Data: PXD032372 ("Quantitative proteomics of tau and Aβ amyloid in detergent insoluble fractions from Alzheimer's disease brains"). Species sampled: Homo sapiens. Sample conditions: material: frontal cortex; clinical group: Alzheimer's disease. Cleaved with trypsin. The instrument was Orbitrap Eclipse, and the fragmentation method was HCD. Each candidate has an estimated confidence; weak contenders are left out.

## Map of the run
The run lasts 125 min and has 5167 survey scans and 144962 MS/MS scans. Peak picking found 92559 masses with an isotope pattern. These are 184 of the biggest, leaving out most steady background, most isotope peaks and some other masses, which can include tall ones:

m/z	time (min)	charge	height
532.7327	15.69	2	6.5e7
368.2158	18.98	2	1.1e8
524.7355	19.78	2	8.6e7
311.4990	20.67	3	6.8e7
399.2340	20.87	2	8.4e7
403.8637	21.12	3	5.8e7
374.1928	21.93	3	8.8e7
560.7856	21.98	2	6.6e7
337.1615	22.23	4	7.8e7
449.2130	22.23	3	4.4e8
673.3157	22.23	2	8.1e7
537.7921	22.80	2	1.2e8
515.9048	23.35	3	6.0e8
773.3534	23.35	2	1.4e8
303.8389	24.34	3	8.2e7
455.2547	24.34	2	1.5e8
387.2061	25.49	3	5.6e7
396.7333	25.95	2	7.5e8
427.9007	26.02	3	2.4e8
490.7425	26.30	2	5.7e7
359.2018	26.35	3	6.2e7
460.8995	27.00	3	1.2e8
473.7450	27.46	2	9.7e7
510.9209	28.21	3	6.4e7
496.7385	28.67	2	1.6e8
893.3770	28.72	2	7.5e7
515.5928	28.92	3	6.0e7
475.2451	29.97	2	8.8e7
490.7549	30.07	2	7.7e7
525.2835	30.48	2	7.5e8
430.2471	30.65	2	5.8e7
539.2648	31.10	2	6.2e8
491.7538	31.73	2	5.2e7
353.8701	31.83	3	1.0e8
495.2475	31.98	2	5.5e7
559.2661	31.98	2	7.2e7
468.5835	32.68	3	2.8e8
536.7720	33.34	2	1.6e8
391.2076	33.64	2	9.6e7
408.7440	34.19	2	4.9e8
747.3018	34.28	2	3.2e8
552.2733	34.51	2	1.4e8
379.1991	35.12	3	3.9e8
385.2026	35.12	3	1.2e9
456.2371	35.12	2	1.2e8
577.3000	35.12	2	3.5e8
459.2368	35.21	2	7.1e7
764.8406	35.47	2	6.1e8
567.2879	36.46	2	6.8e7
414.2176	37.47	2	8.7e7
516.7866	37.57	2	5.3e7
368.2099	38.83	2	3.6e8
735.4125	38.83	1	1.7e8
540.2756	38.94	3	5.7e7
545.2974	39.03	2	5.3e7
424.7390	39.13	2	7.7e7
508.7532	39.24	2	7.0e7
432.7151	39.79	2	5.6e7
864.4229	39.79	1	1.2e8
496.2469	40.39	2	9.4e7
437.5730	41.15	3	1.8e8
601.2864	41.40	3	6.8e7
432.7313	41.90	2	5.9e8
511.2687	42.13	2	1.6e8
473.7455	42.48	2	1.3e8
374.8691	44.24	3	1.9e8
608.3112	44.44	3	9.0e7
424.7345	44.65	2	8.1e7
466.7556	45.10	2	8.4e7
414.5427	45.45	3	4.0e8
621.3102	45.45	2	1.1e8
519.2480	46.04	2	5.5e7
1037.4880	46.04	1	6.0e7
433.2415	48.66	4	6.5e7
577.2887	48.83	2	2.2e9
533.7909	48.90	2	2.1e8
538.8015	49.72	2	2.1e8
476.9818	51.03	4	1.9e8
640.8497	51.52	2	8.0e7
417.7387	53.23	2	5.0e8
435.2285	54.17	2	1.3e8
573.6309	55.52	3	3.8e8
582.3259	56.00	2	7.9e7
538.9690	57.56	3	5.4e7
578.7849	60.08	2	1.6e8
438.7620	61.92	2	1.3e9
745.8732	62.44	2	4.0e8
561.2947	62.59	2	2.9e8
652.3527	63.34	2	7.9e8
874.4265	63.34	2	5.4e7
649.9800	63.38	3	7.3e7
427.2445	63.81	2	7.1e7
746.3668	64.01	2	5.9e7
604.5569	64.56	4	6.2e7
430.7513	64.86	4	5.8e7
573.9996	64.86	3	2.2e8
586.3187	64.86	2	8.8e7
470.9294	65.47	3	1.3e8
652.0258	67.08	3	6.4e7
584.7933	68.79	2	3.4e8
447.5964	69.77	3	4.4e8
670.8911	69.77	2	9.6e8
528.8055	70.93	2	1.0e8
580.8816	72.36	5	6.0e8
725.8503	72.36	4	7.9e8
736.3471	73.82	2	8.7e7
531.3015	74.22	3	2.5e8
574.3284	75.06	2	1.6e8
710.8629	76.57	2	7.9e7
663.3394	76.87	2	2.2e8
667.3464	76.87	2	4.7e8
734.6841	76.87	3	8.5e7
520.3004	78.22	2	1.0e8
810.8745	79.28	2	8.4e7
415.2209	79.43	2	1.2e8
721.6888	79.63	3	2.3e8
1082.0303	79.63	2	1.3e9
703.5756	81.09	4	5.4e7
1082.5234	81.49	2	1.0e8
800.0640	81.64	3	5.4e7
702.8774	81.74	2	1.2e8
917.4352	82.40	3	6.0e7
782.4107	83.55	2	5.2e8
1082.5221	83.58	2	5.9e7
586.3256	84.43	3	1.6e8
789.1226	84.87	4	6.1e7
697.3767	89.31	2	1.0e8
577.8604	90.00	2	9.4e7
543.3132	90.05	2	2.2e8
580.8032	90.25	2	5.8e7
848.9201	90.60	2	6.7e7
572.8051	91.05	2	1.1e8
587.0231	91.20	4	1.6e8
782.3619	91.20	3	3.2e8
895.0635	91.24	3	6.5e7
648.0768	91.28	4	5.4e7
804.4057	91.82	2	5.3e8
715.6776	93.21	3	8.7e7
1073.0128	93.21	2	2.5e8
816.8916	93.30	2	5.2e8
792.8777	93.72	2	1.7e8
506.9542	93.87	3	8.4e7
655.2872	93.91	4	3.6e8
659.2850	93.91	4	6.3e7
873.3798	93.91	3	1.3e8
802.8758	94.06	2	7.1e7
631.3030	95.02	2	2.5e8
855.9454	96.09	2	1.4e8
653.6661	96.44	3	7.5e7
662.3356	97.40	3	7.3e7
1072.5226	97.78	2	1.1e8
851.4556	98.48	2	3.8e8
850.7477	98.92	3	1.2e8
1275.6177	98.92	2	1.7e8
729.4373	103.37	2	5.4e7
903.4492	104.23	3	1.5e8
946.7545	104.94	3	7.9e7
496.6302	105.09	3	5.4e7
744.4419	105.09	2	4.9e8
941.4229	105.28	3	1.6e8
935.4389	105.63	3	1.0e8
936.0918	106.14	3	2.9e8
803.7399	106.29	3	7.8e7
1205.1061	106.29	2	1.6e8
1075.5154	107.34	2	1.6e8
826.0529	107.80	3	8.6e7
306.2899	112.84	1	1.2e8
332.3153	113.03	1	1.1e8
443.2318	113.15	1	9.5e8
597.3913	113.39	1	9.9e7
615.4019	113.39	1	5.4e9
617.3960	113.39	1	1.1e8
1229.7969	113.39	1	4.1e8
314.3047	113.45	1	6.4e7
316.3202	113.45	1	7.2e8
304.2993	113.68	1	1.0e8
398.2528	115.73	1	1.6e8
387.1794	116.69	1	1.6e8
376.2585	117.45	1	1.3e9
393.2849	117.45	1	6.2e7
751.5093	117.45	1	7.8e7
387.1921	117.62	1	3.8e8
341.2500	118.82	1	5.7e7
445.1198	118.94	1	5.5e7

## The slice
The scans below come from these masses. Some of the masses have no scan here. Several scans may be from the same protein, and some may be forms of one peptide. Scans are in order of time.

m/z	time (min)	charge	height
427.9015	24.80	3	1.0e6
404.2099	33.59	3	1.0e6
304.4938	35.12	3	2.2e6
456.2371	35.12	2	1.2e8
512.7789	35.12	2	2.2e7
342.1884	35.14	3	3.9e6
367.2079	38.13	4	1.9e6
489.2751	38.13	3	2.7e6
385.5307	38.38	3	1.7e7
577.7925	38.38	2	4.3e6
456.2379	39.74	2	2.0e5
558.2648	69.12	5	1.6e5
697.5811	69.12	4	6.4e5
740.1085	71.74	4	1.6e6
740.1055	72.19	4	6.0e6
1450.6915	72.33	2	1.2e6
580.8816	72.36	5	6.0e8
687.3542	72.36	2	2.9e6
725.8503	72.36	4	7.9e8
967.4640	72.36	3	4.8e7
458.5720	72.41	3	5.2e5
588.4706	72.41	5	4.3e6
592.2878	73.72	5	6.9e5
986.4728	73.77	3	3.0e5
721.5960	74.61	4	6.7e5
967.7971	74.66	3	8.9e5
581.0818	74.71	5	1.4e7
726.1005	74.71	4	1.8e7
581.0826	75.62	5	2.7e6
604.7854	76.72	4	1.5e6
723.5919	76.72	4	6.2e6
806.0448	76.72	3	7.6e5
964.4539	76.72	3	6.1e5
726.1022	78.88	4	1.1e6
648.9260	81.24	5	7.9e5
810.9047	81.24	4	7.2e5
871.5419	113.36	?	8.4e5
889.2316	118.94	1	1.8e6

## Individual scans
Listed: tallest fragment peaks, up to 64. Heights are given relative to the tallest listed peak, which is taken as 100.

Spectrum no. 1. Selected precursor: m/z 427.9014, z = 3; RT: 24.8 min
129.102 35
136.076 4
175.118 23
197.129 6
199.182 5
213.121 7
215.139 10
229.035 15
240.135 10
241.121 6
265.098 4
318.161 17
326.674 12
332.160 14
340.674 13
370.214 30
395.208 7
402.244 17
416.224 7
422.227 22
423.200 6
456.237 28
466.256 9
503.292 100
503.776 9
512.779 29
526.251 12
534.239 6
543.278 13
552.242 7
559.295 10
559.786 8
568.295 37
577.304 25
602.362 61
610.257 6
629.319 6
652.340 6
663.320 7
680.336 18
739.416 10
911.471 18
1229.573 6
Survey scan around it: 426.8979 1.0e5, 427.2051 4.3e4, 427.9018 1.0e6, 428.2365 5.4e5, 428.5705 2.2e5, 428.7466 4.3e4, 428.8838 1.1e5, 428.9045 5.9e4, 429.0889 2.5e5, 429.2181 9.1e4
Identified fragments: 175.12 = y(1)+; 402.24 = y(3)+; 503.29 = y(4)+; 602.36 = y(5)+; 739.42 = y(6)+; 370.21 = y(6)++; 911.47 = y(8)+; 456.24 = y(8)++; 512.78 = y(9)++; 577.30 = y(10)++; 543.28 = b(5)+; 680.34 = b(6)+; 340.67 = b(6)++; 503.78 = y(9)-H2O++; 568.30 = y(10)-H2O++; 240.14 = b(2)-H2O+; 241.12 = b(2)-NH3+; 526.25 = b(5)-NH3+; 332.16 = b(6)-NH3++; 652.34 = a(6)+; 422.23 = parent-NH3+++; 423.20 = int LGDH
Candidate sequences:
1. KELGDHVTNLR (confident)

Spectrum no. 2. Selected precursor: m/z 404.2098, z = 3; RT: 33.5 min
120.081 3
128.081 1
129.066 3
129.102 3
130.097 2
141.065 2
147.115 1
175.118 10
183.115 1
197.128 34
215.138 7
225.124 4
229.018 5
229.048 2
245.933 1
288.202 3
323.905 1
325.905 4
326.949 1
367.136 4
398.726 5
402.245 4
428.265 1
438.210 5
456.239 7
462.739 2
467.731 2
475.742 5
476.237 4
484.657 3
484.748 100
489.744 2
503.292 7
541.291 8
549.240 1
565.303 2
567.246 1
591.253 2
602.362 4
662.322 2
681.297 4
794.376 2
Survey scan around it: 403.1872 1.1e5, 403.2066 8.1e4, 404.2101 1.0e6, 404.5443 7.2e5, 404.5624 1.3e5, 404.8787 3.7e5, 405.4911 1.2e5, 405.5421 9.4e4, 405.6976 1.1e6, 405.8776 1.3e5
Relative to scan 1, the neutral mass is about 71.07 Da lighter. Recurring here: that scan's y(1)+, y(3)+, y(4)+ and y(5)+.
Identified fragments: 175.12 = y(1)+; 288.20 = y(2)+; 402.25 = y(3)+; 503.29 = y(4)+; 602.36 = y(5)+; 398.73 = y(6)++; 456.24 = y(7)++; 484.75 = y(8)++; 541.29 = y(9)++; 475.74 = y(8)-H2O++; 476.24 = y(8)-NH3++; 225.12 = b(2)-H2O+; 591.25 = b(5)-H2O+; 215.14 = a(2)+; 367.14 = int GDH(cam)
Candidate sequences:
1. ELGDH(cam)VTNLR (likely)

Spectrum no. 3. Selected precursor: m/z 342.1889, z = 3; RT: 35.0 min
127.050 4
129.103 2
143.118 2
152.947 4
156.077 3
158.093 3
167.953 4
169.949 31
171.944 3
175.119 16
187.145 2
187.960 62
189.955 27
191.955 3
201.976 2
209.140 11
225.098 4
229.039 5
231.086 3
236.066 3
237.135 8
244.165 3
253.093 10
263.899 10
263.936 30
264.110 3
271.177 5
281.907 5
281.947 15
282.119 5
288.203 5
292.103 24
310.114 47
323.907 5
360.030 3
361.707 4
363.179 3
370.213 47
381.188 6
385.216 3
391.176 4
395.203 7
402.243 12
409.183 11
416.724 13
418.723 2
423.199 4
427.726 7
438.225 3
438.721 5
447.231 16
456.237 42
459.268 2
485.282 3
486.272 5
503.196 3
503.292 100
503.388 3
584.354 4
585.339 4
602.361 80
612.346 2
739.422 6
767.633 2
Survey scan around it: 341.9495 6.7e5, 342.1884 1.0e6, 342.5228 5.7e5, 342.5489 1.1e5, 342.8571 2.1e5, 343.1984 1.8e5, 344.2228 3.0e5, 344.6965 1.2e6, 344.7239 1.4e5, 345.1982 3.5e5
Compared with scan 1, this peptide measures about 257.14 Da lighter. The peaks in common include that scan's y(1)+, y(3)+, y(4)+, y(5)+, y(6)+, y(6)++ and y(8)++. Moved by the same mass: that scan's b(6)+ to 423.20 (b(4)+ here).
Identified fragments: 175.12 = y(1)+; 288.20 = y(2)+; 402.24 = y(3)+; 503.29 = y(4)+; 602.36 = y(5)+; 739.42 = y(6)+; 370.21 = y(6)++; 427.73 = y(7)++; 456.24 = y(8)++; 423.20 = b(4)+; 158.09 = y(1)-NH3+; 271.18 = y(2)-NH3+; 385.22 = y(3)-NH3+; 485.28 = y(4)-H2O+; 584.35 = y(5)-H2O+; 585.34 = y(5)-NH3+; 418.72 = y(7)-H2O++; 447.23 = y(8)-H2O++; 143.12 = a(2)+; 395.20 = a(4)+; 209.14 = int HV-CO; 225.10 = int DH-CO; 237.14 = int HV; 253.09 = int DH; 310.11 = int GDH; 409.18 = int GDHV
Candidate sequences:
1. LGDHVTNLR (confident)

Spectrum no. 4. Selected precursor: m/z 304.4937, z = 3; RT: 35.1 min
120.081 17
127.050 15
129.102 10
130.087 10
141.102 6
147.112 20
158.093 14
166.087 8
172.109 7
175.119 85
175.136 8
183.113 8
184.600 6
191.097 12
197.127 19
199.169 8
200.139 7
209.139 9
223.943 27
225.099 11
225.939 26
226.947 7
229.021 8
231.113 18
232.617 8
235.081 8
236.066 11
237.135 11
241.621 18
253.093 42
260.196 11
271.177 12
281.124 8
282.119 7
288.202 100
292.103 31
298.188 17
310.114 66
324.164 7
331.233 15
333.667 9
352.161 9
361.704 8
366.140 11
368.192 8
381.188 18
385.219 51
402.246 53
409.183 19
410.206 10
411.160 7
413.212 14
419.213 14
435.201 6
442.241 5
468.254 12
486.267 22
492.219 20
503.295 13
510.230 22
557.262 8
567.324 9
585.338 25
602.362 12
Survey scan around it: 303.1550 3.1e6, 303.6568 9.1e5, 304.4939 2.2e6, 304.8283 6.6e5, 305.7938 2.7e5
Against scan 3, this peptide measures about 113.09 Da lighter. The two peak together, so the shorter may have broken off the longer in the ion source. Recurring here: that scan's y(1)+, y(2)+, y(3)+, y(4)+ and y(5)+. Shifted by that mass: scan 3's b(4)+ to 310.11 (b(3)+ here).
Identified fragments: 175.12 = y(1)+; 288.20 = y(2)+; 402.25 = y(3)+; 503.30 = y(4)+; 602.36 = y(5)+; 310.11 = b(3)+; 409.18 = b(4)+; 510.23 = b(5)+; 158.09 = y(1)-NH3+; 271.18 = y(2)-NH3+; 385.22 = y(3)-NH3+; 486.27 = y(4)-NH3+; 585.34 = y(5)-NH3+; 361.70 = y(6)-NH3++; 419.21 = y(7)-NH3++; 292.10 = b(3)-H2O+; 492.22 = b(5)-H2O+; 282.12 = a(3)+; 381.19 = a(4)+; 209.14 = int HV-CO; 225.10 = int DH-CO; 237.14 = int HV; 253.09 = int DH; 352.16 = int DHV
Candidate sequences:
1. GDHVTNLR (confident)

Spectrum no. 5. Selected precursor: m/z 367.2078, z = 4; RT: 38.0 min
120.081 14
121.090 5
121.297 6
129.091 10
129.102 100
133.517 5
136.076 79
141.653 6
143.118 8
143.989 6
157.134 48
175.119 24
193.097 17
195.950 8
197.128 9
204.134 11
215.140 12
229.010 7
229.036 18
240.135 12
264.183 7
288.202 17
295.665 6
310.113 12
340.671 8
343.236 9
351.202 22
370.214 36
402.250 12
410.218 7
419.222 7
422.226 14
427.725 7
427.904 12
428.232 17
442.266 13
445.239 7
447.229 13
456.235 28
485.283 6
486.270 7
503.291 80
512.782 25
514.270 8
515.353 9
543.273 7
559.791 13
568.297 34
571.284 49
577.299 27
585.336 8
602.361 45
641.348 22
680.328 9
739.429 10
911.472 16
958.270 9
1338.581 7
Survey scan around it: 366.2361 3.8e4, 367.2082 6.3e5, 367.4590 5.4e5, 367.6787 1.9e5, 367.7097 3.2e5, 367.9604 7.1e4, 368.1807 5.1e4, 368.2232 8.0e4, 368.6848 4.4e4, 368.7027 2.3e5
Relative to scan 1, the neutral mass is about 184.12 Da heavier. Recurring here: that scan's y(4)+, y(5)+, y(6)+, y(6)++, y(8)+, y(8)++, y(9)++ and y(10)++.
Identified fragments: 175.12 = y(1)+; 288.20 = y(2)+; 402.25 = y(3)+; 503.29 = y(4)+; 602.36 = y(5)+; 739.43 = y(6)+; 370.21 = y(6)++; 427.73 = y(7)++; 911.47 = y(8)+; 456.24 = y(8)++; 512.78 = y(9)++; 577.30 = y(10)++; 641.35 = y(11)++; 427.90 = y(11)+++; 442.27 = b(4)+; 485.28 = y(4)-H2O+; 486.27 = y(4)-NH3+; 585.34 = y(5)-NH3+; 419.22 = y(7)-NH3++; 447.23 = y(8)-H2O++; 568.30 = y(10)-H2O++; 157.13 = a(2)+; 310.11 = int GDH
Candidate sequences:
1. AIKELGDHVTNLR (confident)

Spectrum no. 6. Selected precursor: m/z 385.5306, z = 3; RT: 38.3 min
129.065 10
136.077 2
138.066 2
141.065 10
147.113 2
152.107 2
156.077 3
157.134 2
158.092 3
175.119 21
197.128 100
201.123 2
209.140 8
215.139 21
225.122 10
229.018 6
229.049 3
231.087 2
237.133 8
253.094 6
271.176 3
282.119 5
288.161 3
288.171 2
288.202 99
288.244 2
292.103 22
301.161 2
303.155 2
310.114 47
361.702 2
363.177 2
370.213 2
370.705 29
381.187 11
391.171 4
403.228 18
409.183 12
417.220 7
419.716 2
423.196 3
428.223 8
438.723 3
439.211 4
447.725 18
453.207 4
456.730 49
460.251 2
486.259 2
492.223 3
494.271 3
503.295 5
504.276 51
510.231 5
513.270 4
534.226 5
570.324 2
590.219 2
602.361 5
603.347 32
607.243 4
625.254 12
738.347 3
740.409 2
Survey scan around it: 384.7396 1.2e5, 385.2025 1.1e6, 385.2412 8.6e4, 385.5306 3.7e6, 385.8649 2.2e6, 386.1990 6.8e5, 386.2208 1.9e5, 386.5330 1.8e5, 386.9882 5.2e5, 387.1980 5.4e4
Identified fragments: 175.12 = y(1)+; 288.20 = y(2)+; 403.23 = y(3)+; 504.28 = y(4)+; 603.35 = y(5)+; 740.41 = y(6)+; 370.71 = y(6)++; 428.22 = y(7)++; 456.73 = y(8)++; 513.27 = y(9)++; 158.09 = y(1)-NH3+; 271.18 = y(2)-NH3+; 361.70 = y(6)-H2O++; 447.73 = y(8)-H2O++; 225.12 = b(2)-H2O+; 534.23 = b(5)-H2O+; 215.14 = a(2)+; 201.12 = int VT; 209.14 = int HV-CO; 237.13 = int HV; 253.09 = int DH; 310.11 = int GDH; 409.18 = int GDHV; 423.20 = int LGDH; 453.21 = int DHVT
Candidate sequences:
1. ELGDHVTN(deam)LR (confident)

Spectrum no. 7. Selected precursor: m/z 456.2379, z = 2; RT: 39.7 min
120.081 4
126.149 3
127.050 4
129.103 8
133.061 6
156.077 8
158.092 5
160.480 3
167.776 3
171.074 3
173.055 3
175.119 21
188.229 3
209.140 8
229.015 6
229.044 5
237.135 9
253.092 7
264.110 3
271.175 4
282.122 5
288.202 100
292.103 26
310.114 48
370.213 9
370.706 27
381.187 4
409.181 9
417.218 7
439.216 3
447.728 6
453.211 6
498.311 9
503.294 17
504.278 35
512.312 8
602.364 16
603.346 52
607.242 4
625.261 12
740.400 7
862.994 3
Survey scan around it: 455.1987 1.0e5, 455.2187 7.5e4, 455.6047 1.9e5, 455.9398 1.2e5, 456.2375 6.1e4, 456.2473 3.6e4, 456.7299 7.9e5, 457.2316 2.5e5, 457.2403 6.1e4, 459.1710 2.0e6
The same neutral mass as scan 4, at another charge, but 5 min later. The peaks in common include scan 4's b(3)+, b(4)+, y(1)+, y(2)+, y(4)+ and y(5)+.
Identified fragments: 175.12 = y(1)+; 288.20 = y(2)+; 503.29 = y(4)+; 602.36 = y(5)+; 370.21 = y(6)++; 173.06 = b(2)+; 310.11 = b(3)+; 409.18 = b(4)+; 158.09 = y(1)-NH3+; 271.18 = y(2)-NH3+; 292.10 = b(3)-H2O+; 607.24 = b(6)-NH3+; 282.12 = a(3)+; 381.19 = a(4)+; 447.73 = parent-NH3++; 209.14 = int HV-CO; 237.14 = int HV; 253.09 = int DH; 453.21 = int DHVT
Candidate sequences:
1. GDHVTNLR (confident)

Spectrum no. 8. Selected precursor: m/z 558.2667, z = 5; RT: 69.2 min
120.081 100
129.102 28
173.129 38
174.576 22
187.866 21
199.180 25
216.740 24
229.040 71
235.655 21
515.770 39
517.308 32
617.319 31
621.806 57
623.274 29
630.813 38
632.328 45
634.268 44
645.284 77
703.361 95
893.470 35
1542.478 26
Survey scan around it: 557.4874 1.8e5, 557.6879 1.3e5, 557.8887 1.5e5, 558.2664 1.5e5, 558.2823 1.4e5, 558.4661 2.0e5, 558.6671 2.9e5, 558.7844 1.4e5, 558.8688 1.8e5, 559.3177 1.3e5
Identified fragments: 617.32 = y(5)+; 893.47 = y(7)+; 515.77 = y(8)++; 630.81 = y(10)++; 645.28 = b(6)+; 634.27 = b(11)++; 129.10 = y(1)-H2O+; 621.81 = y(10)-H2O++; 120.08 = immonium F
Candidate sequences:
1. ATDKNDPHLC(cam)DFIETHYLNEQVK (probable)

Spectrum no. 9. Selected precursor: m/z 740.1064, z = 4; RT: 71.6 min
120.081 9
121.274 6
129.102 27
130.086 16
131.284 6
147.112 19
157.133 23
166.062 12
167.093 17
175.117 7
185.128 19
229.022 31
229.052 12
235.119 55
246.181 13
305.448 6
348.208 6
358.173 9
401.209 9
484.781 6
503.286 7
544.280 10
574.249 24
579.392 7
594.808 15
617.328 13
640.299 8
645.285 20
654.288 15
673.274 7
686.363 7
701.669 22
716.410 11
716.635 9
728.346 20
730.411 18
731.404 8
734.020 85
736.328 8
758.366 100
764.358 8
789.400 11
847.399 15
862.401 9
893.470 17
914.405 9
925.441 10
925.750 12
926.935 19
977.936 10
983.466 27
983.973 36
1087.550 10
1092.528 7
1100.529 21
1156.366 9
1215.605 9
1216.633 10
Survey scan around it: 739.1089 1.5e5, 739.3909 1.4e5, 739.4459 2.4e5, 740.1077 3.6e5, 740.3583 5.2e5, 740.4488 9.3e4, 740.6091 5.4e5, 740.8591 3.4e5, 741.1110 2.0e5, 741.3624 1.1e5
Identified fragments: 147.11 = y(1)+; 246.18 = y(2)+; 503.29 = y(4)+; 617.33 = y(5)+; 730.41 = y(6)+; 893.47 = y(7)+; 1087.55 = y(8)+; 544.28 = y(8)++; 594.81 = y(9)++; 789.40 = y(12)++; 926.94 = y(14)++; 983.47 = y(15)++; 701.67 = y(16)+++; 1100.53 = y(17)++; 734.02 = y(17)+++; 185.13 = b(2)+; 758.37 = b(7)+; 129.10 = y(1)-H2O+; 130.09 = y(1)-NH3+; 157.13 = a(2)+; 235.12 = int PH; 358.17 = int DKN; 120.08 = immonium F; 983.97 = y(15)++ iso1
Candidate sequences:
1. LATDKNDPHLC(cam)DFIETH(cam)YLNEQVK (likely)

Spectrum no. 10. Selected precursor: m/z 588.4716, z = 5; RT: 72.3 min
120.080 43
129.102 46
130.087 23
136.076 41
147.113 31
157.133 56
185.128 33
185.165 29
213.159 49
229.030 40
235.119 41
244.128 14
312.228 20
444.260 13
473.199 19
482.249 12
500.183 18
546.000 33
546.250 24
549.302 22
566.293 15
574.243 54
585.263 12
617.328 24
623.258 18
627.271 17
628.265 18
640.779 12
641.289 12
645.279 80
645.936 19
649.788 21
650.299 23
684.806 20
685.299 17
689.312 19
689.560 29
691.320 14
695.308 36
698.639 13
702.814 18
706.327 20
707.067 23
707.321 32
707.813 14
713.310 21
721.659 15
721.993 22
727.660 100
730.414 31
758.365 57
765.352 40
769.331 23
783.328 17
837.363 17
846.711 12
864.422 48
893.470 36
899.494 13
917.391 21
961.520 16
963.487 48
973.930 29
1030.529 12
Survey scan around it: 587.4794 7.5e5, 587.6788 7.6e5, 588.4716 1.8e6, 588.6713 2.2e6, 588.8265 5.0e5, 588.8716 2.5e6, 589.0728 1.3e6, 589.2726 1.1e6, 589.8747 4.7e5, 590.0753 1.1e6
Relative to scan 8, the neutral mass is about 151.02 Da heavier. Recurring here: that scan's y(5)+ and y(7)+. Moved by the same mass, divided by the ion's charge: scan 8's y(10)++ to 706.33 (y(11)++ here).
Identified fragments: 147.11 = y(1)+; 617.33 = y(5)+; 730.41 = y(6)+; 893.47 = y(7)+; 1030.53 = y(8)+; 566.29 = y(9)++; 649.79 = y(10)++; 706.33 = y(11)++; 917.39 = y(14)++; 973.93 = y(15)++; 695.31 = y(16)+++; 727.66 = y(17)+++; 846.71 = y(20)+++; 185.13 = b(2)+; 758.37 = b(7)+; 129.10 = y(1)-H2O+; 130.09 = y(1)-NH3+; 640.78 = y(10)-H2O++; 157.13 = a(2)+; 473.20 = int DKND; 623.26 = int PHLC(cam)D; 120.08 = immonium F; 136.08 = immonium Y
Candidate sequences:
1. LATDKNDPHLC(cam)DFIETHYLNEQVK, carrying a calcium ion in place of two protons (+37.947 Da) at an undetermined site (probable)

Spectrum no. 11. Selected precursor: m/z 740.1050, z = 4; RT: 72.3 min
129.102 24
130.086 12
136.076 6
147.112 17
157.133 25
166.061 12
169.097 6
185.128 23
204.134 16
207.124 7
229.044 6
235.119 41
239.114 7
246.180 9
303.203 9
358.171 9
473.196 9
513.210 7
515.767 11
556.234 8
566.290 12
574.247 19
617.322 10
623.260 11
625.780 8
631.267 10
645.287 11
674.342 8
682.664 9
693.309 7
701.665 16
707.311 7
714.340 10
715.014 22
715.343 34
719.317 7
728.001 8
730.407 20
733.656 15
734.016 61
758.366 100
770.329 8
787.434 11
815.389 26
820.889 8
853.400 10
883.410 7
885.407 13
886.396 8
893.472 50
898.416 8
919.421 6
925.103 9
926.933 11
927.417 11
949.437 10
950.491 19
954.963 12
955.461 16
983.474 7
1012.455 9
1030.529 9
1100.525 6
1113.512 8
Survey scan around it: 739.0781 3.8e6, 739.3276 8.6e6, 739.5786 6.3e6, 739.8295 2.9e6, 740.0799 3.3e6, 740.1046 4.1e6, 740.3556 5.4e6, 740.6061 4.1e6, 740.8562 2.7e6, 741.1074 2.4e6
Identified fragments: 147.11 = y(1)+; 246.18 = y(2)+; 617.32 = y(5)+; 730.41 = y(6)+; 893.47 = y(7)+; 1030.53 = y(8)+; 515.77 = y(8)++; 566.29 = y(9)++; 898.42 = y(14)++; 954.96 = y(15)++; 701.67 = y(16)+++; 1100.53 = y(17)++; 734.02 = y(17)+++; 925.10 = y(22)+++; 185.13 = b(2)+; 758.37 = b(7)+; 719.32 = b(12)++; 129.10 = y(1)-H2O+; 130.09 = y(1)-NH3+; 157.13 = a(2)+; 239.11 = int TH; 358.17 = int DKN; 473.20 = int DKND; 136.08 = immonium Y; 955.46 = y(15)++ iso1
Candidate sequences:
1. LATDKNDPH(cam)LC(cam)DFIETHYLNEQVK (possible)
2. LATDKNDPHLC(cam)DFIE(cam)THYLNEQVK (unlikely)
3. LATDKNDPHLC(cam)D(cam)FIETHYLNEQVK (unlikely)
4. LATDK(cam)NDPHLC(cam)DFIETHYLNEQVK (unlikely)
The site of the modification is ambiguous.

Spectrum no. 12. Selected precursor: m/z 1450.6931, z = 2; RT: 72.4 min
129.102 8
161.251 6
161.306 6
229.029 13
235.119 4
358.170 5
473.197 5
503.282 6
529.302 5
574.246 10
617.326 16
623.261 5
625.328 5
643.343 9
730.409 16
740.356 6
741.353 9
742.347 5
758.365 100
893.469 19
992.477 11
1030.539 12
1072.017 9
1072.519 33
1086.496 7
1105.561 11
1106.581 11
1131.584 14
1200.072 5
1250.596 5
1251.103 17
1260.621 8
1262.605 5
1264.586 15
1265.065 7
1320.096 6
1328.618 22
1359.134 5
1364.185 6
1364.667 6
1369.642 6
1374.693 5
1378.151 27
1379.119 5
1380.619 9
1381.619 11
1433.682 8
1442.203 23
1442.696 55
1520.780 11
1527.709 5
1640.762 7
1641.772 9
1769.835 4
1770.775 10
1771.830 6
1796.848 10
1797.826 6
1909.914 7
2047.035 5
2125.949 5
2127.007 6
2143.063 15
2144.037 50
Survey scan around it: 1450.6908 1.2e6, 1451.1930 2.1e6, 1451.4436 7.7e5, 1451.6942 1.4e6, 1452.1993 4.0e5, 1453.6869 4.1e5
Compared with scan 10, the neutral mass is about 37.95 Da lighter. Recurring here: that scan's b(7)+, y(5)+, y(6)+, y(7)+ and y(8)+.
Identified fragments: 503.28 = y(4)+; 617.33 = y(5)+; 730.41 = y(6)+; 893.47 = y(7)+; 1030.54 = y(8)+; 1131.58 = y(9)+; 1260.62 = y(10)+; 1520.78 = y(12)+; 2143.06 = y(17)+; 1072.02 = y(17)++; 1250.60 = y(20)++; 529.30 = b(5)+; 643.34 = b(6)+; 758.37 = b(7)+; 992.48 = b(9)+; 1105.56 = b(10)+; 1380.62 = b(12)+; 1527.71 = b(13)+; 1640.76 = b(14)+; 1769.84 = b(15)+; 129.10 = y(1)-H2O+; 625.33 = b(6)-H2O+; 740.36 = b(7)-H2O+; 741.35 = b(7)-NH3+; 1442.20 = parent-NH3++; 235.12 = int PH; 358.17 = int DKN; 473.20 = int DKND; 623.26 = int PHLC(cam)D; 1381.62 = b(12)+ iso1; 1442.70 = parent-NH3++ iso1; 1641.77 = b(14)+ iso1
Candidate sequences:
1. LATDKNDPHLC(cam)DFIETHYLNEQVK (confident)

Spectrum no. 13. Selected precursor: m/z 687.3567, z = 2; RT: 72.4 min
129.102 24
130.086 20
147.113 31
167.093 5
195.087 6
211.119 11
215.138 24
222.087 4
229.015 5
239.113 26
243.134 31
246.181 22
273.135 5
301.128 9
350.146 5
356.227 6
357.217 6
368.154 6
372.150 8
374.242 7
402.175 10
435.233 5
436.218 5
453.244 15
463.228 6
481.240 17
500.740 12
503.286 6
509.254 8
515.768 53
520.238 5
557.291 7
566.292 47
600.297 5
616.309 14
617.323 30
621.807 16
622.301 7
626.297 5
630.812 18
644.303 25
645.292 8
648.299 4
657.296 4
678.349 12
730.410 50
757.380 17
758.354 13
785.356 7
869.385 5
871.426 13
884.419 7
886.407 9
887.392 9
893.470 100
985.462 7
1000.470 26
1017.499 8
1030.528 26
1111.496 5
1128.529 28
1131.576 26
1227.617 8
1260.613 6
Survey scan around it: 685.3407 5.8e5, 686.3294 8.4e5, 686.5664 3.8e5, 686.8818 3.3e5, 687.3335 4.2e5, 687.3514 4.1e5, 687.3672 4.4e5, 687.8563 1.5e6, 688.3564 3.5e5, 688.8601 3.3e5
Against scan 8, this peptide measures about 1413.60 Da lighter. Shared peaks include scan 8's y(5)+, y(7)+, y(8)++ and y(10)++.
Identified fragments: 147.11 = y(1)+; 246.18 = y(2)+; 374.24 = y(3)+; 503.29 = y(4)+; 617.32 = y(5)+; 730.41 = y(6)+; 893.47 = y(7)+; 1030.53 = y(8)+; 515.77 = y(8)++; 1131.58 = y(9)+; 566.29 = y(9)++; 1260.61 = y(10)+; 630.81 = y(10)++; 243.13 = b(2)+; 481.24 = b(4)+; 644.30 = b(5)+; 757.38 = b(6)+; 871.43 = b(7)+; 436.22 = b(7)++; 1000.47 = b(8)+; 500.74 = b(8)++; 1128.53 = b(9)+; 129.10 = y(1)-H2O+; 130.09 = y(1)-NH3+; 356.23 = y(3)-H2O+; 600.30 = y(5)-NH3+; 557.29 = y(9)-H2O++; 621.81 = y(10)-H2O++; 622.30 = y(10)-NH3++; 463.23 = b(4)-H2O+; 626.30 = b(5)-H2O+; 1111.50 = b(9)-NH3+; 215.14 = a(2)+; 453.24 = a(4)+; 616.31 = a(5)+; 678.35 = parent-H2O++; 211.12 = int TH-CO; 239.11 = int TH; 273.14 = int HY-CO; 301.13 = int HY; 350.15 = int ETH-H2O; 368.15 = int ETH; 372.15 = int NEQ; 402.18 = int THY; 520.24 = int YLNE
Candidate sequences:
1. IETHYLNEQVK (confident)

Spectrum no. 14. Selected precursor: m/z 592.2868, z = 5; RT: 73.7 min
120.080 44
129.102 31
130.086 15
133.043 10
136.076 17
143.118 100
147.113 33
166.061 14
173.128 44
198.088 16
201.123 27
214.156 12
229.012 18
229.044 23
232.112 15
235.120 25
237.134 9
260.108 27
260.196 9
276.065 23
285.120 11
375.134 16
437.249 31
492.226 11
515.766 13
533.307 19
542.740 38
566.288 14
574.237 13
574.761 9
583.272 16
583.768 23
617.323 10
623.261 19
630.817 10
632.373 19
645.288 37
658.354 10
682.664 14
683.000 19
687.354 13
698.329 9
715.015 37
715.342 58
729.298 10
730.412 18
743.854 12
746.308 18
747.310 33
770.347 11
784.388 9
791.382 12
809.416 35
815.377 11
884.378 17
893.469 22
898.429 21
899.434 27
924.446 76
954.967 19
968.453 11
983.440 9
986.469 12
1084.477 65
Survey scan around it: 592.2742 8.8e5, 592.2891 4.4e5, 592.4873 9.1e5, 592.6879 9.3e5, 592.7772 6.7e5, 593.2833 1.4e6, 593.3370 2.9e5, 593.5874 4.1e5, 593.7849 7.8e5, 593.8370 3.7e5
Identified fragments: 147.11 = y(1)+; 617.32 = y(5)+; 730.41 = y(6)+; 893.47 = y(7)+; 515.77 = y(8)++; 566.29 = y(9)++; 630.82 = y(10)++; 687.35 = y(11)++; 898.43 = y(14)++; 954.97 = y(15)++; 682.66 = y(16)+++; 715.02 = y(17)+++; 791.38 = y(19)+++; 815.38 = b(7)+; 129.10 = y(1)-H2O+; 130.09 = y(1)-NH3+; 143.12 = a(1)+; 214.16 = a(2)+; 623.26 = int PHLC(cam)D; 120.08 = immonium F; 133.04 = immonium C(cam); 136.08 = immonium Y; 683.00 = y(16)+++ iso1
Candidate sequences:
1. (cam)-LATDKNDPHLC(cam)DFIETHYLNEQVK (possible)
2. LATDK(cam)NDPHLC(cam)DFIETHYLNEQVK (unlikely)
The site of the modification is ambiguous.

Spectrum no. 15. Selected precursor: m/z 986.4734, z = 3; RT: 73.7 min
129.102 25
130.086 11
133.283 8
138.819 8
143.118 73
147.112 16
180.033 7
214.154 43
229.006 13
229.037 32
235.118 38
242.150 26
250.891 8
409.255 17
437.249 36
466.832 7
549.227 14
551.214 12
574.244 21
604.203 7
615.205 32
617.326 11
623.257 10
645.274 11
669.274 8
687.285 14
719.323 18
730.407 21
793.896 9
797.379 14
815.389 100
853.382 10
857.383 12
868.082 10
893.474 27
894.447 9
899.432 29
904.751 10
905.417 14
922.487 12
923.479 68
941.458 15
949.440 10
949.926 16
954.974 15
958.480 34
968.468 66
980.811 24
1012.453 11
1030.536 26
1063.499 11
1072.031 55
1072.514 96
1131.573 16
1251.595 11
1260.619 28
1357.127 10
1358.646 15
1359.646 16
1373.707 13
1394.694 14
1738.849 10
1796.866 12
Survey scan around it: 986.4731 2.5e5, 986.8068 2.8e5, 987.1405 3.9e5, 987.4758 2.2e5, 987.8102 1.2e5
Against scan 12, the neutral mass is about 57.03 Da heavier. Shared peaks include that scan's y(5)+, y(6)+, y(7)+, y(8)+, y(9)+, y(10)+ and y(17)++. Moved by the same mass: scan 12's b(7)+ to 815.39.
Identified fragments: 147.11 = y(1)+; 617.33 = y(5)+; 730.41 = y(6)+; 893.47 = y(7)+; 1030.54 = y(8)+; 1131.57 = y(9)+; 1260.62 = y(10)+; 1373.71 = y(11)+; 954.97 = y(15)++; 1072.03 = y(17)++; 1358.65 = y(22)++; 242.15 = b(2)+; 815.39 = b(7)+; 719.32 = b(12)++; 129.10 = y(1)-H2O+; 130.09 = y(1)-NH3+; 1063.50 = y(17)-NH3++; 797.38 = b(7)-H2O+; 894.45 = b(8)-H2O+; 905.42 = b(15)-NH3++; 143.12 = a(1)+; 214.15 = a(2)+; 980.81 = parent-NH3+++; 235.12 = int PH; 623.26 = int PHLC(cam)D
Candidate sequences:
1. (cam)-LATDKNDPHLC(cam)DFIETHYLNEQVK (possible)

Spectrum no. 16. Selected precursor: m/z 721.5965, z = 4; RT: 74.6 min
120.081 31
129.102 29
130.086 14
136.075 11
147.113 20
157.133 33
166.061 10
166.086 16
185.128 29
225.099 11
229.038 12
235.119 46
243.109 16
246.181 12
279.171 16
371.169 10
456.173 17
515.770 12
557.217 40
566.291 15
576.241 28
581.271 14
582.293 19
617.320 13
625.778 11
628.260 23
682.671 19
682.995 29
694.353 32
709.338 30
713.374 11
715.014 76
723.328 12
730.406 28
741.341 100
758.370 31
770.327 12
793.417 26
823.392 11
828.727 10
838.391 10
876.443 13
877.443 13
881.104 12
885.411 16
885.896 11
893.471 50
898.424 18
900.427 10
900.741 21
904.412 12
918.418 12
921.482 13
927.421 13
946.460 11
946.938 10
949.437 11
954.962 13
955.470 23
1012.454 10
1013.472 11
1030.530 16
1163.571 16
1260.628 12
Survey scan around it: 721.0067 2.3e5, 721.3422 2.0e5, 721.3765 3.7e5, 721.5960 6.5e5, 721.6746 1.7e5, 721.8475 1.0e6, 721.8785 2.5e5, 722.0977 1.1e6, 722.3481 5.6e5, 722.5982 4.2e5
Relative to scan 12, the neutral mass is about 17.01 Da lighter. The peaks in common include that scan's y(5)+, y(6)+, y(7)+, y(8)+ and y(10)+. Shifted by that mass: scan 12's b(7)+ to 741.34.
Identified fragments: 147.11 = y(1)+; 246.18 = y(2)+; 617.32 = y(5)+; 730.41 = y(6)+; 893.47 = y(7)+; 1030.53 = y(8)+; 515.77 = y(8)++; 566.29 = y(9)++; 1260.63 = y(10)+; 898.42 = y(14)++; 954.96 = y(15)++; 682.67 = y(16)+++; 715.01 = y(17)+++; 900.43 = y(22)+++; 185.13 = b(2)+; 741.34 = b(7)+; 371.17 = b(7)++; 838.39 = b(8)+; 927.42 = b(16)++; 129.10 = y(1)-H2O+; 130.09 = y(1)-NH3+; 713.37 = y(6)-NH3+; 876.44 = y(7)-NH3+; 946.46 = y(15)-NH3++; 723.33 = b(7)-H2O+; 918.42 = b(16)-H2O++; 157.13 = a(2)+; 235.12 = int PH; 456.17 = int DKN(-nh3)D; 770.33 = int PHLC(cam)DF; 120.08 = immonium F; 136.08 = immonium Y; 877.44 = y(7)-NH3+ iso1; 955.47 = y(15)++ iso1
Candidate sequences:
1. LATDKN(-nh3)DPHLC(cam)DFIETHYLNEQVK (likely)

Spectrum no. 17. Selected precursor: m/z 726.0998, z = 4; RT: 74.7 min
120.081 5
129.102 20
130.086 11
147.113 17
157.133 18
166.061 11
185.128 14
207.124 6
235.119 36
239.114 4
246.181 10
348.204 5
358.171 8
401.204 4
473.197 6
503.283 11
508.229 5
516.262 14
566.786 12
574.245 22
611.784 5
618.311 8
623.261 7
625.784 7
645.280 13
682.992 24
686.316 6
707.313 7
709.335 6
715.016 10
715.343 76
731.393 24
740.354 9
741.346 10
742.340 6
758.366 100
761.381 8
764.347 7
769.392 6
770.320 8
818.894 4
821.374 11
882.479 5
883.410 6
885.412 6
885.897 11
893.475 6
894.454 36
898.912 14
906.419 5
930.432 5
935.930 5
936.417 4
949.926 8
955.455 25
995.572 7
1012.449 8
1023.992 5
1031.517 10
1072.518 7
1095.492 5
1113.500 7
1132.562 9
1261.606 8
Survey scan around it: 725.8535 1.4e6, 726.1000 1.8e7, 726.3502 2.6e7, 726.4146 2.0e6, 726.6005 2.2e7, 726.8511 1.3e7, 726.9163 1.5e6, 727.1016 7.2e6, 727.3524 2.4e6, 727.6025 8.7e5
Compared with scan 12, the neutral mass is about 1.00 Da heavier. Recurring here: scan 12's b(7)+ and y(4)+. Moved by the same mass: scan 12's y(5)+ to 618.31, y(6)+ to 731.39, y(7)+ to 894.45, y(8)+ to 1031.52, y(9)+ to 1132.56.
Identified fragments: 147.11 = y(1)+; 246.18 = y(2)+; 503.28 = y(4)+; 618.31 = y(5)+; 731.39 = y(6)+; 894.45 = y(7)+; 1031.52 = y(8)+; 516.26 = y(8)++; 1132.56 = y(9)+; 566.79 = y(9)++; 1261.61 = y(10)+; 761.38 = y(12)++; 818.89 = y(13)++; 898.91 = y(14)++; 955.46 = y(15)++; 1023.99 = y(16)++; 682.99 = y(16)+++; 1072.52 = y(17)++; 715.34 = y(17)+++; 906.42 = y(22)+++; 185.13 = b(2)+; 401.20 = b(4)+; 758.37 = b(7)+; 764.35 = b(13)++; 885.41 = b(15)++; 935.93 = b(16)++; 129.10 = y(1)-H2O+; 130.09 = y(1)-NH3+; 740.35 = b(7)-H2O+; 741.35 = b(7)-NH3+; 157.13 = a(2)+; 207.12 = int PH-CO; 235.12 = int PH; 239.11 = int TH; 348.20 = int PHL; 358.17 = int DKN; 473.20 = int DKND; 623.26 = int PHLC(cam)D; 120.08 = immonium F
Candidate sequences:
1. LATDKNDPHLC(cam)DFIETHYLN(deam)EQVK (probable)

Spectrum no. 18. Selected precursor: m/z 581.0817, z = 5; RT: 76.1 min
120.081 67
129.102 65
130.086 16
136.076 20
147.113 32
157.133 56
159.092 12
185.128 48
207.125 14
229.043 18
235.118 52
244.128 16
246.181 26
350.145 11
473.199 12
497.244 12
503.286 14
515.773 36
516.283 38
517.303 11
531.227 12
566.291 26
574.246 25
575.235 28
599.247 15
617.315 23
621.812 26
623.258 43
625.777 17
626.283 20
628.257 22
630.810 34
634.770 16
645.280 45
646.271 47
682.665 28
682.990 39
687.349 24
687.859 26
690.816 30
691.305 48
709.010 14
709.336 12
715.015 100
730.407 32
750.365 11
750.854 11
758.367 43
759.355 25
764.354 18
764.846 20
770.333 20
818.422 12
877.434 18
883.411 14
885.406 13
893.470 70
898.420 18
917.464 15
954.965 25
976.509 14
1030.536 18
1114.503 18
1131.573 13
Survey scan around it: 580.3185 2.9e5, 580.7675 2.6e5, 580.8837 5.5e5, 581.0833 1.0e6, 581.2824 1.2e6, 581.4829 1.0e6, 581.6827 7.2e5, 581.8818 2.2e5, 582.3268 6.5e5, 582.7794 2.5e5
Identified fragments: 147.11 = y(1)+; 246.18 = y(2)+; 503.29 = y(4)+; 617.32 = y(5)+; 730.41 = y(6)+; 893.47 = y(7)+; 1030.54 = y(8)+; 515.77 = y(8)++; 1131.57 = y(9)+; 566.29 = y(9)++; 630.81 = y(10)++; 687.35 = y(11)++; 898.42 = y(14)++; 954.97 = y(15)++; 682.67 = y(16)+++; 715.02 = y(17)+++; 185.13 = b(2)+; 758.37 = b(7)+; 690.82 = b(12)++; 764.35 = b(13)++; 885.41 = b(15)++; 129.10 = y(1)-H2O+; 130.09 = y(1)-NH3+; 621.81 = y(10)-H2O++; 157.13 = a(2)+; 207.13 = int PH-CO; 235.12 = int PH; 244.13 = int DK; 350.15 = int DPH; 473.20 = int DKND; 623.26 = int PHLC(cam)D; 770.33 = int PHLC(cam)DF; 120.08 = immonium F; 136.08 = immonium Y
Candidate sequences:
1. LATDKNDPHLC(cam)DFIETHYLNEQVK with an M+1 precursor (likely)
2. LATDKN(deam)DPHLC(cam)DFIETHYLNEQVK (unlikely)
The extra dalton could be deamidation or an isotope peak.

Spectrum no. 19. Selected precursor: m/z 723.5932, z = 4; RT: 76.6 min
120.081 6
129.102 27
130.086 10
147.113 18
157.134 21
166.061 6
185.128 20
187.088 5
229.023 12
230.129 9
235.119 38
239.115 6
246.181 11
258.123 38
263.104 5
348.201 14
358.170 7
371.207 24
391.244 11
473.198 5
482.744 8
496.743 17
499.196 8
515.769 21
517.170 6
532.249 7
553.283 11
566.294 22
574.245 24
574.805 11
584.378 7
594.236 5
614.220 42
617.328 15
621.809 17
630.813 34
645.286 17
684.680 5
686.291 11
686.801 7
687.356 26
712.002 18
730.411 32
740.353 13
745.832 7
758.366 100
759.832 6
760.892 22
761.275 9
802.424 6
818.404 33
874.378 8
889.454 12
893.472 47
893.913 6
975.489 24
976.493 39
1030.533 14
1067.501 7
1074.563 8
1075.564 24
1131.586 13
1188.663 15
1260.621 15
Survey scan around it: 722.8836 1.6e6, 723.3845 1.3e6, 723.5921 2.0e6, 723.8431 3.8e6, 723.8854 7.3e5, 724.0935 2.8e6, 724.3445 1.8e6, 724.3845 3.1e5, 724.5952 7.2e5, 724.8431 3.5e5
Compared with scan 12, this peptide measures about 9.03 Da lighter. The peaks in common include that scan's b(7)+, y(5)+, y(6)+, y(7)+, y(8)+, y(9)+ and y(10)+. Moved by the same mass, divided by the ion's charge: scan 12's y(17)++ to 1067.50.
Identified fragments: 147.11 = y(1)+; 246.18 = y(2)+; 617.33 = y(5)+; 730.41 = y(6)+; 893.47 = y(7)+; 1030.53 = y(8)+; 515.77 = y(8)++; 1131.59 = y(9)+; 566.29 = y(9)++; 1260.62 = y(10)+; 630.81 = y(10)++; 687.36 = y(11)++; 760.89 = y(12)++; 818.40 = y(13)++; 1067.50 = y(17)++; 712.00 = y(17)+++; 185.13 = b(2)+; 758.37 = b(7)+; 496.74 = b(9)++; 553.28 = b(10)++; 686.29 = b(12)++; 759.83 = b(13)++; 129.10 = y(1)-H2O+; 130.09 = y(1)-NH3+; 621.81 = y(10)-H2O++; 740.35 = b(7)-H2O+; 157.13 = a(2)+; 235.12 = int PH; 239.12 = int TH; 263.10 = int DF; 348.20 = int PHL; 358.17 = int DKN; 473.20 = int DKND; 499.20 = int PHLC(triox); 517.17 = int HLC(triox)D; 614.22 = int PHLC(triox)D; 120.08 = immonium F
Candidate sequences:
1. LATDKNDPHLC(triox)DFIETHYLNEQVK (probable)

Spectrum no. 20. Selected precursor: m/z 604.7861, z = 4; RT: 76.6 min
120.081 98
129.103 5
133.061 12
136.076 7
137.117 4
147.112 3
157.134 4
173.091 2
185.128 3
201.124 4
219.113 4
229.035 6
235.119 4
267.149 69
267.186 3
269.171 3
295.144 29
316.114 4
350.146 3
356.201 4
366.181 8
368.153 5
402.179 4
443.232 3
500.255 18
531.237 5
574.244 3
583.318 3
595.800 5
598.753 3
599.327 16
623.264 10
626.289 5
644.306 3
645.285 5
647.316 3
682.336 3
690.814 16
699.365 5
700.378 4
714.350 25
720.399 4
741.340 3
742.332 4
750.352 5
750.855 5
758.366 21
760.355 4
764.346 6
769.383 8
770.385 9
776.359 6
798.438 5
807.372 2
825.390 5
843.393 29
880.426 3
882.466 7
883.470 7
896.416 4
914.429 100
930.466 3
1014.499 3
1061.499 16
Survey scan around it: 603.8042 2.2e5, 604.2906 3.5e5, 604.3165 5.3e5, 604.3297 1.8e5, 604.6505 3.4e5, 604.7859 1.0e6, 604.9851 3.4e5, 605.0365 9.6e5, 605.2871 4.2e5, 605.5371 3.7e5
Against scan 12, the neutral mass is about 484.26 Da lighter. The peaks in common include scan 12's b(7)+. Moved by the same mass: that scan's y(9)+ to 647.32 (y(5)+ here), y(10)+ to 776.36 (y(6)+ here).
Identified fragments: 133.06 = y(1)+; 647.32 = y(5)+; 776.36 = y(6)+; 185.13 = b(2)+; 758.37 = b(7)+; 690.81 = b(12)++; 764.35 = b(13)++; 741.34 = b(7)-NH3+; 157.13 = a(2)+; 350.15 = int DPH; 368.15 = int ETH; 402.18 = int THY; 623.26 = int PHLC(cam)D; 120.08 = immonium F; 136.08 = immonium Y
Candidate sequences:
1. LATDKNDPHLC(cam)DFIETHYLN (probable)

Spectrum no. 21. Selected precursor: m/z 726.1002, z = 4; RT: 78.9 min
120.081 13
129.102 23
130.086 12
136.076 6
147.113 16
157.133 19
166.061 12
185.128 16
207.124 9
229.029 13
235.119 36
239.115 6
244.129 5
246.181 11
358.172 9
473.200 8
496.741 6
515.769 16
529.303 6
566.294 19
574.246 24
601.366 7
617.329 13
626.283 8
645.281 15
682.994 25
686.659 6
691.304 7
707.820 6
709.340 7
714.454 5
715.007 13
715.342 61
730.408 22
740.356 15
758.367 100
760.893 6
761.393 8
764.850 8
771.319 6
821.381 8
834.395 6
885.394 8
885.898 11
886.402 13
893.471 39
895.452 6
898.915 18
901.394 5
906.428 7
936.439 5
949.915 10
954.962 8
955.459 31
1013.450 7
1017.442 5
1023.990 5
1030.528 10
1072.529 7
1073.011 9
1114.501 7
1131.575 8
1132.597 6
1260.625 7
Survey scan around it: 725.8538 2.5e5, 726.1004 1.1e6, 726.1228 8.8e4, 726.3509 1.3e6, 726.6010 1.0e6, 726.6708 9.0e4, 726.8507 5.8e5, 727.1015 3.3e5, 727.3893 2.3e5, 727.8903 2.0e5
Identified fragments: none
Candidate sequences: none found

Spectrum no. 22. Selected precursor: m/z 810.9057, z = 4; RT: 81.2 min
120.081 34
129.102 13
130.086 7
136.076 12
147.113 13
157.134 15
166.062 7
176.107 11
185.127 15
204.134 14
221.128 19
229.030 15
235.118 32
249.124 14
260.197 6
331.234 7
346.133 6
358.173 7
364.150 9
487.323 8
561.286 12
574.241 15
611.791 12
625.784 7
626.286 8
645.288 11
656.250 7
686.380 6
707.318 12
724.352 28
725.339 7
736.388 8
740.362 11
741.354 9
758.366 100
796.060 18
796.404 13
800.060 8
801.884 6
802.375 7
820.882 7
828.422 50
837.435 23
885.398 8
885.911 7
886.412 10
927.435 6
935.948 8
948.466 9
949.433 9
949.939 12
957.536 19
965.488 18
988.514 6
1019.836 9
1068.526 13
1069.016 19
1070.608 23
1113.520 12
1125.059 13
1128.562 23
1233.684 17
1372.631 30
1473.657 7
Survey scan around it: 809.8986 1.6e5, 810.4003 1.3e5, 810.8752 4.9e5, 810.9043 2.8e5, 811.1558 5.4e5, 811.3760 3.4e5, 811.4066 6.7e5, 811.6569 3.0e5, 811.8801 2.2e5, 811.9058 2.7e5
Against scan 12, the neutral mass is about 340.22 Da heavier. Recurring here: scan 12's b(7)+. Moved by the same mass: that scan's y(5)+ to 957.54 (y(8)+ here), y(6)+ to 1070.61 (y(9)+ here), y(7)+ to 1233.68 (y(10)+ here).
Identified fragments: 147.11 = y(1)+; 260.20 = y(2)+; 331.23 = y(3)+; 487.32 = y(4)+; 957.54 = y(8)+; 1070.61 = y(9)+; 1233.68 = y(10)+; 736.39 = y(12)++; 988.51 = y(16)++; 1068.53 = y(17)++; 1125.06 = y(18)++; 796.06 = y(19)+++; 828.42 = y(20)+++; 185.13 = b(2)+; 758.37 = b(7)+; 820.88 = b(14)++; 885.40 = b(15)++; 935.95 = b(16)++; 129.10 = y(1)-H2O+; 130.09 = y(1)-NH3+; 740.36 = b(7)-H2O+; 741.35 = b(7)-NH3+; 927.44 = b(16)-NH3++; 157.13 = a(2)+; 235.12 = int PH; 358.17 = int DKN; 120.08 = immonium F; 136.08 = immonium Y
Candidate sequences:
1. LATDKNDPHLC(cam)DFIETHYLNEQVK(fo)AIK (probable)

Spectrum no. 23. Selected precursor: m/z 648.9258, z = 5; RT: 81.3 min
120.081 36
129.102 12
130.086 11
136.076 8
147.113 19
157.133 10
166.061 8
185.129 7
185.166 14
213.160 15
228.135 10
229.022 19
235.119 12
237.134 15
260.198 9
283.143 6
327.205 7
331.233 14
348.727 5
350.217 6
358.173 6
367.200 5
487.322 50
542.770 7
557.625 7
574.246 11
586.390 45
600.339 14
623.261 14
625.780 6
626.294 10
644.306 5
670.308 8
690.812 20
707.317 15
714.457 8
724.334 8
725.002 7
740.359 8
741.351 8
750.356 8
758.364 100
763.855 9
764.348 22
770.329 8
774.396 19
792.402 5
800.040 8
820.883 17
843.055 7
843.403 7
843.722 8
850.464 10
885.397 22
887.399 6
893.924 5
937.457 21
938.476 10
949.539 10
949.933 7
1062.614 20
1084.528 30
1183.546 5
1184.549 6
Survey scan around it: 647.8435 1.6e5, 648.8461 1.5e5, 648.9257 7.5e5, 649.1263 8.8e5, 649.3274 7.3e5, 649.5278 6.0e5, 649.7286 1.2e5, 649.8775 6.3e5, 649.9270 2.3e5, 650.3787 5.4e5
Same neutral mass as scan 22, in a different charge state and at about the same time. Recurring here: that scan's b(2)+, b(7)+, b(14)++, b(15)++, y(1)+, y(2)+, y(3)+ and y(4)+.
Identified fragments: 147.11 = y(1)+; 260.20 = y(2)+; 331.23 = y(3)+; 487.32 = y(4)+; 586.39 = y(5)+; 714.46 = y(6)+; 185.13 = b(2)+; 758.36 = b(7)+; 690.81 = b(12)++; 764.35 = b(13)++; 820.88 = b(14)++; 885.40 = b(15)++; 724.33 = b(18)+++; 800.04 = b(20)+++; 843.06 = b(21)+++; 129.10 = y(1)-H2O+; 130.09 = y(1)-NH3+; 792.40 = y(13)-NH3++; 740.36 = b(7)-H2O+; 157.13 = a(2)+; 228.14 = int LN; 235.12 = int PH; 327.21 = int VK(fo)A; 358.17 = int DKN; 623.26 = int PHLC(cam)D; 770.33 = int PHLC(cam)DF; 120.08 = immonium F; 136.08 = immonium Y
Candidate sequences:
1. LATDKNDPHLC(cam)DFIETHYLNEQVK(fo)AIK (probable)

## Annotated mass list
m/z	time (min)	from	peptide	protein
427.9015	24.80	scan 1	KELGDHVTNLR	FTH1
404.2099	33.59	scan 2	ELGDH(cam)VTNLR (uncertain)	FTH1, if the peptide is right
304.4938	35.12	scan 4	GDHVTNLR	FTH1
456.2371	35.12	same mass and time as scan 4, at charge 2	GDHVTNLR	FTH1
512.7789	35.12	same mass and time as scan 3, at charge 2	LGDHVTNLR	FTH1
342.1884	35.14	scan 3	LGDHVTNLR	FTH1
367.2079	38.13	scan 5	AIKELGDHVTNLR	FTH1
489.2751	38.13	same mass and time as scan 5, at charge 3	AIKELGDHVTNLR	FTH1
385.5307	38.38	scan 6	ELGDHVTN(deam)LR	FTH1
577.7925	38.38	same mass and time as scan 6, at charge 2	ELGDHVTN(deam)LR	FTH1
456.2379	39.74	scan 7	GDHVTNLR	FTH1
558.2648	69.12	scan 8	ATDKNDPHLC(cam)DFIETHYLNEQVK	FTH1
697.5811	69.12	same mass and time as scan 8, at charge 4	ATDKNDPHLC(cam)DFIETHYLNEQVK	FTH1
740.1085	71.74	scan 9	LATDKNDPHLC(cam)DFIETH(cam)YLNEQVK (uncertain)	FTH1, if the peptide is right
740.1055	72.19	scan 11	LATDKNDPH(cam)LC(cam)DFIETHYLNEQVK (only a guess)	FTH1, if the peptide is right
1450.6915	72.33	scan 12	LATDKNDPHLC(cam)DFIETHYLNEQVK	FTH1
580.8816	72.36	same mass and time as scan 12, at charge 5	LATDKNDPHLC(cam)DFIETHYLNEQVK	FTH1
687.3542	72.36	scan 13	IETHYLNEQVK	FTH1
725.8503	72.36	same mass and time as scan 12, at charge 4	LATDKNDPHLC(cam)DFIETHYLNEQVK	FTH1
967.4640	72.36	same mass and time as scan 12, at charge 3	LATDKNDPHLC(cam)DFIETHYLNEQVK	FTH1
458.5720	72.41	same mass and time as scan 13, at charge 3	IETHYLNEQVK	FTH1
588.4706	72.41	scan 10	LATDKNDPHLC(cam)DFIETHYLNEQVK and a calcium ion in place of two protons (+37.947 Da), position not fixed by the fragments	FTH1
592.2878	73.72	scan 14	(cam)-LATDKNDPHLC(cam)DFIETHYLNEQVK (only a guess)	FTH1, if the peptide is right
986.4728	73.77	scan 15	(cam)-LATDKNDPHLC(cam)DFIETHYLNEQVK (uncertain)	FTH1, if the peptide is right
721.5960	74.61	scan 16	LATDKN(-nh3)DPHLC(cam)DFIETHYLNEQVK (uncertain)	FTH1, if the peptide is right
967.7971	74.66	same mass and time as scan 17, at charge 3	LATDKNDPHLC(cam)DFIETHYLN(deam)EQVK	FTH1
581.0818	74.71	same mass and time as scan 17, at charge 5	LATDKNDPHLC(cam)DFIETHYLN(deam)EQVK	FTH1
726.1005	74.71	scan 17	LATDKNDPHLC(cam)DFIETHYLN(deam)EQVK	FTH1
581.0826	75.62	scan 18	LATDKNDPHLC(cam)DFIETHYLNEQVK with an M+1 precursor (uncertain)	FTH1
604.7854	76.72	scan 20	LATDKNDPHLC(cam)DFIETHYLN	FTH1
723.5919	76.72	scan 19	LATDKNDPHLC(triox)DFIETHYLNEQVK	FTH1
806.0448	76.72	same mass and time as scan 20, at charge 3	LATDKNDPHLC(cam)DFIETHYLN	FTH1
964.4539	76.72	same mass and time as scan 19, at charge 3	LATDKNDPHLC(triox)DFIETHYLNEQVK	FTH1
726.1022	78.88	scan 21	unknown	-
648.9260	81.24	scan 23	LATDKNDPHLC(cam)DFIETHYLNEQVK(fo)AIK	FTH1
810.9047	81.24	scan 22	LATDKNDPHLC(cam)DFIETHYLNEQVK(fo)AIK	FTH1
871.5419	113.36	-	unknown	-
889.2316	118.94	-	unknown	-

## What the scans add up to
- Scans 1, 3, 4, 5, 6, 7, 8, 10, 12, 13, 17, 18, 19, 20, 22 and 23: 10 peptides of Ferritin heavy chain (FTH1, P02794). These scans cover residues 121-157 of its 183 residues. Scans 2, 9, 11, 14, 15 and 16 may belong here too.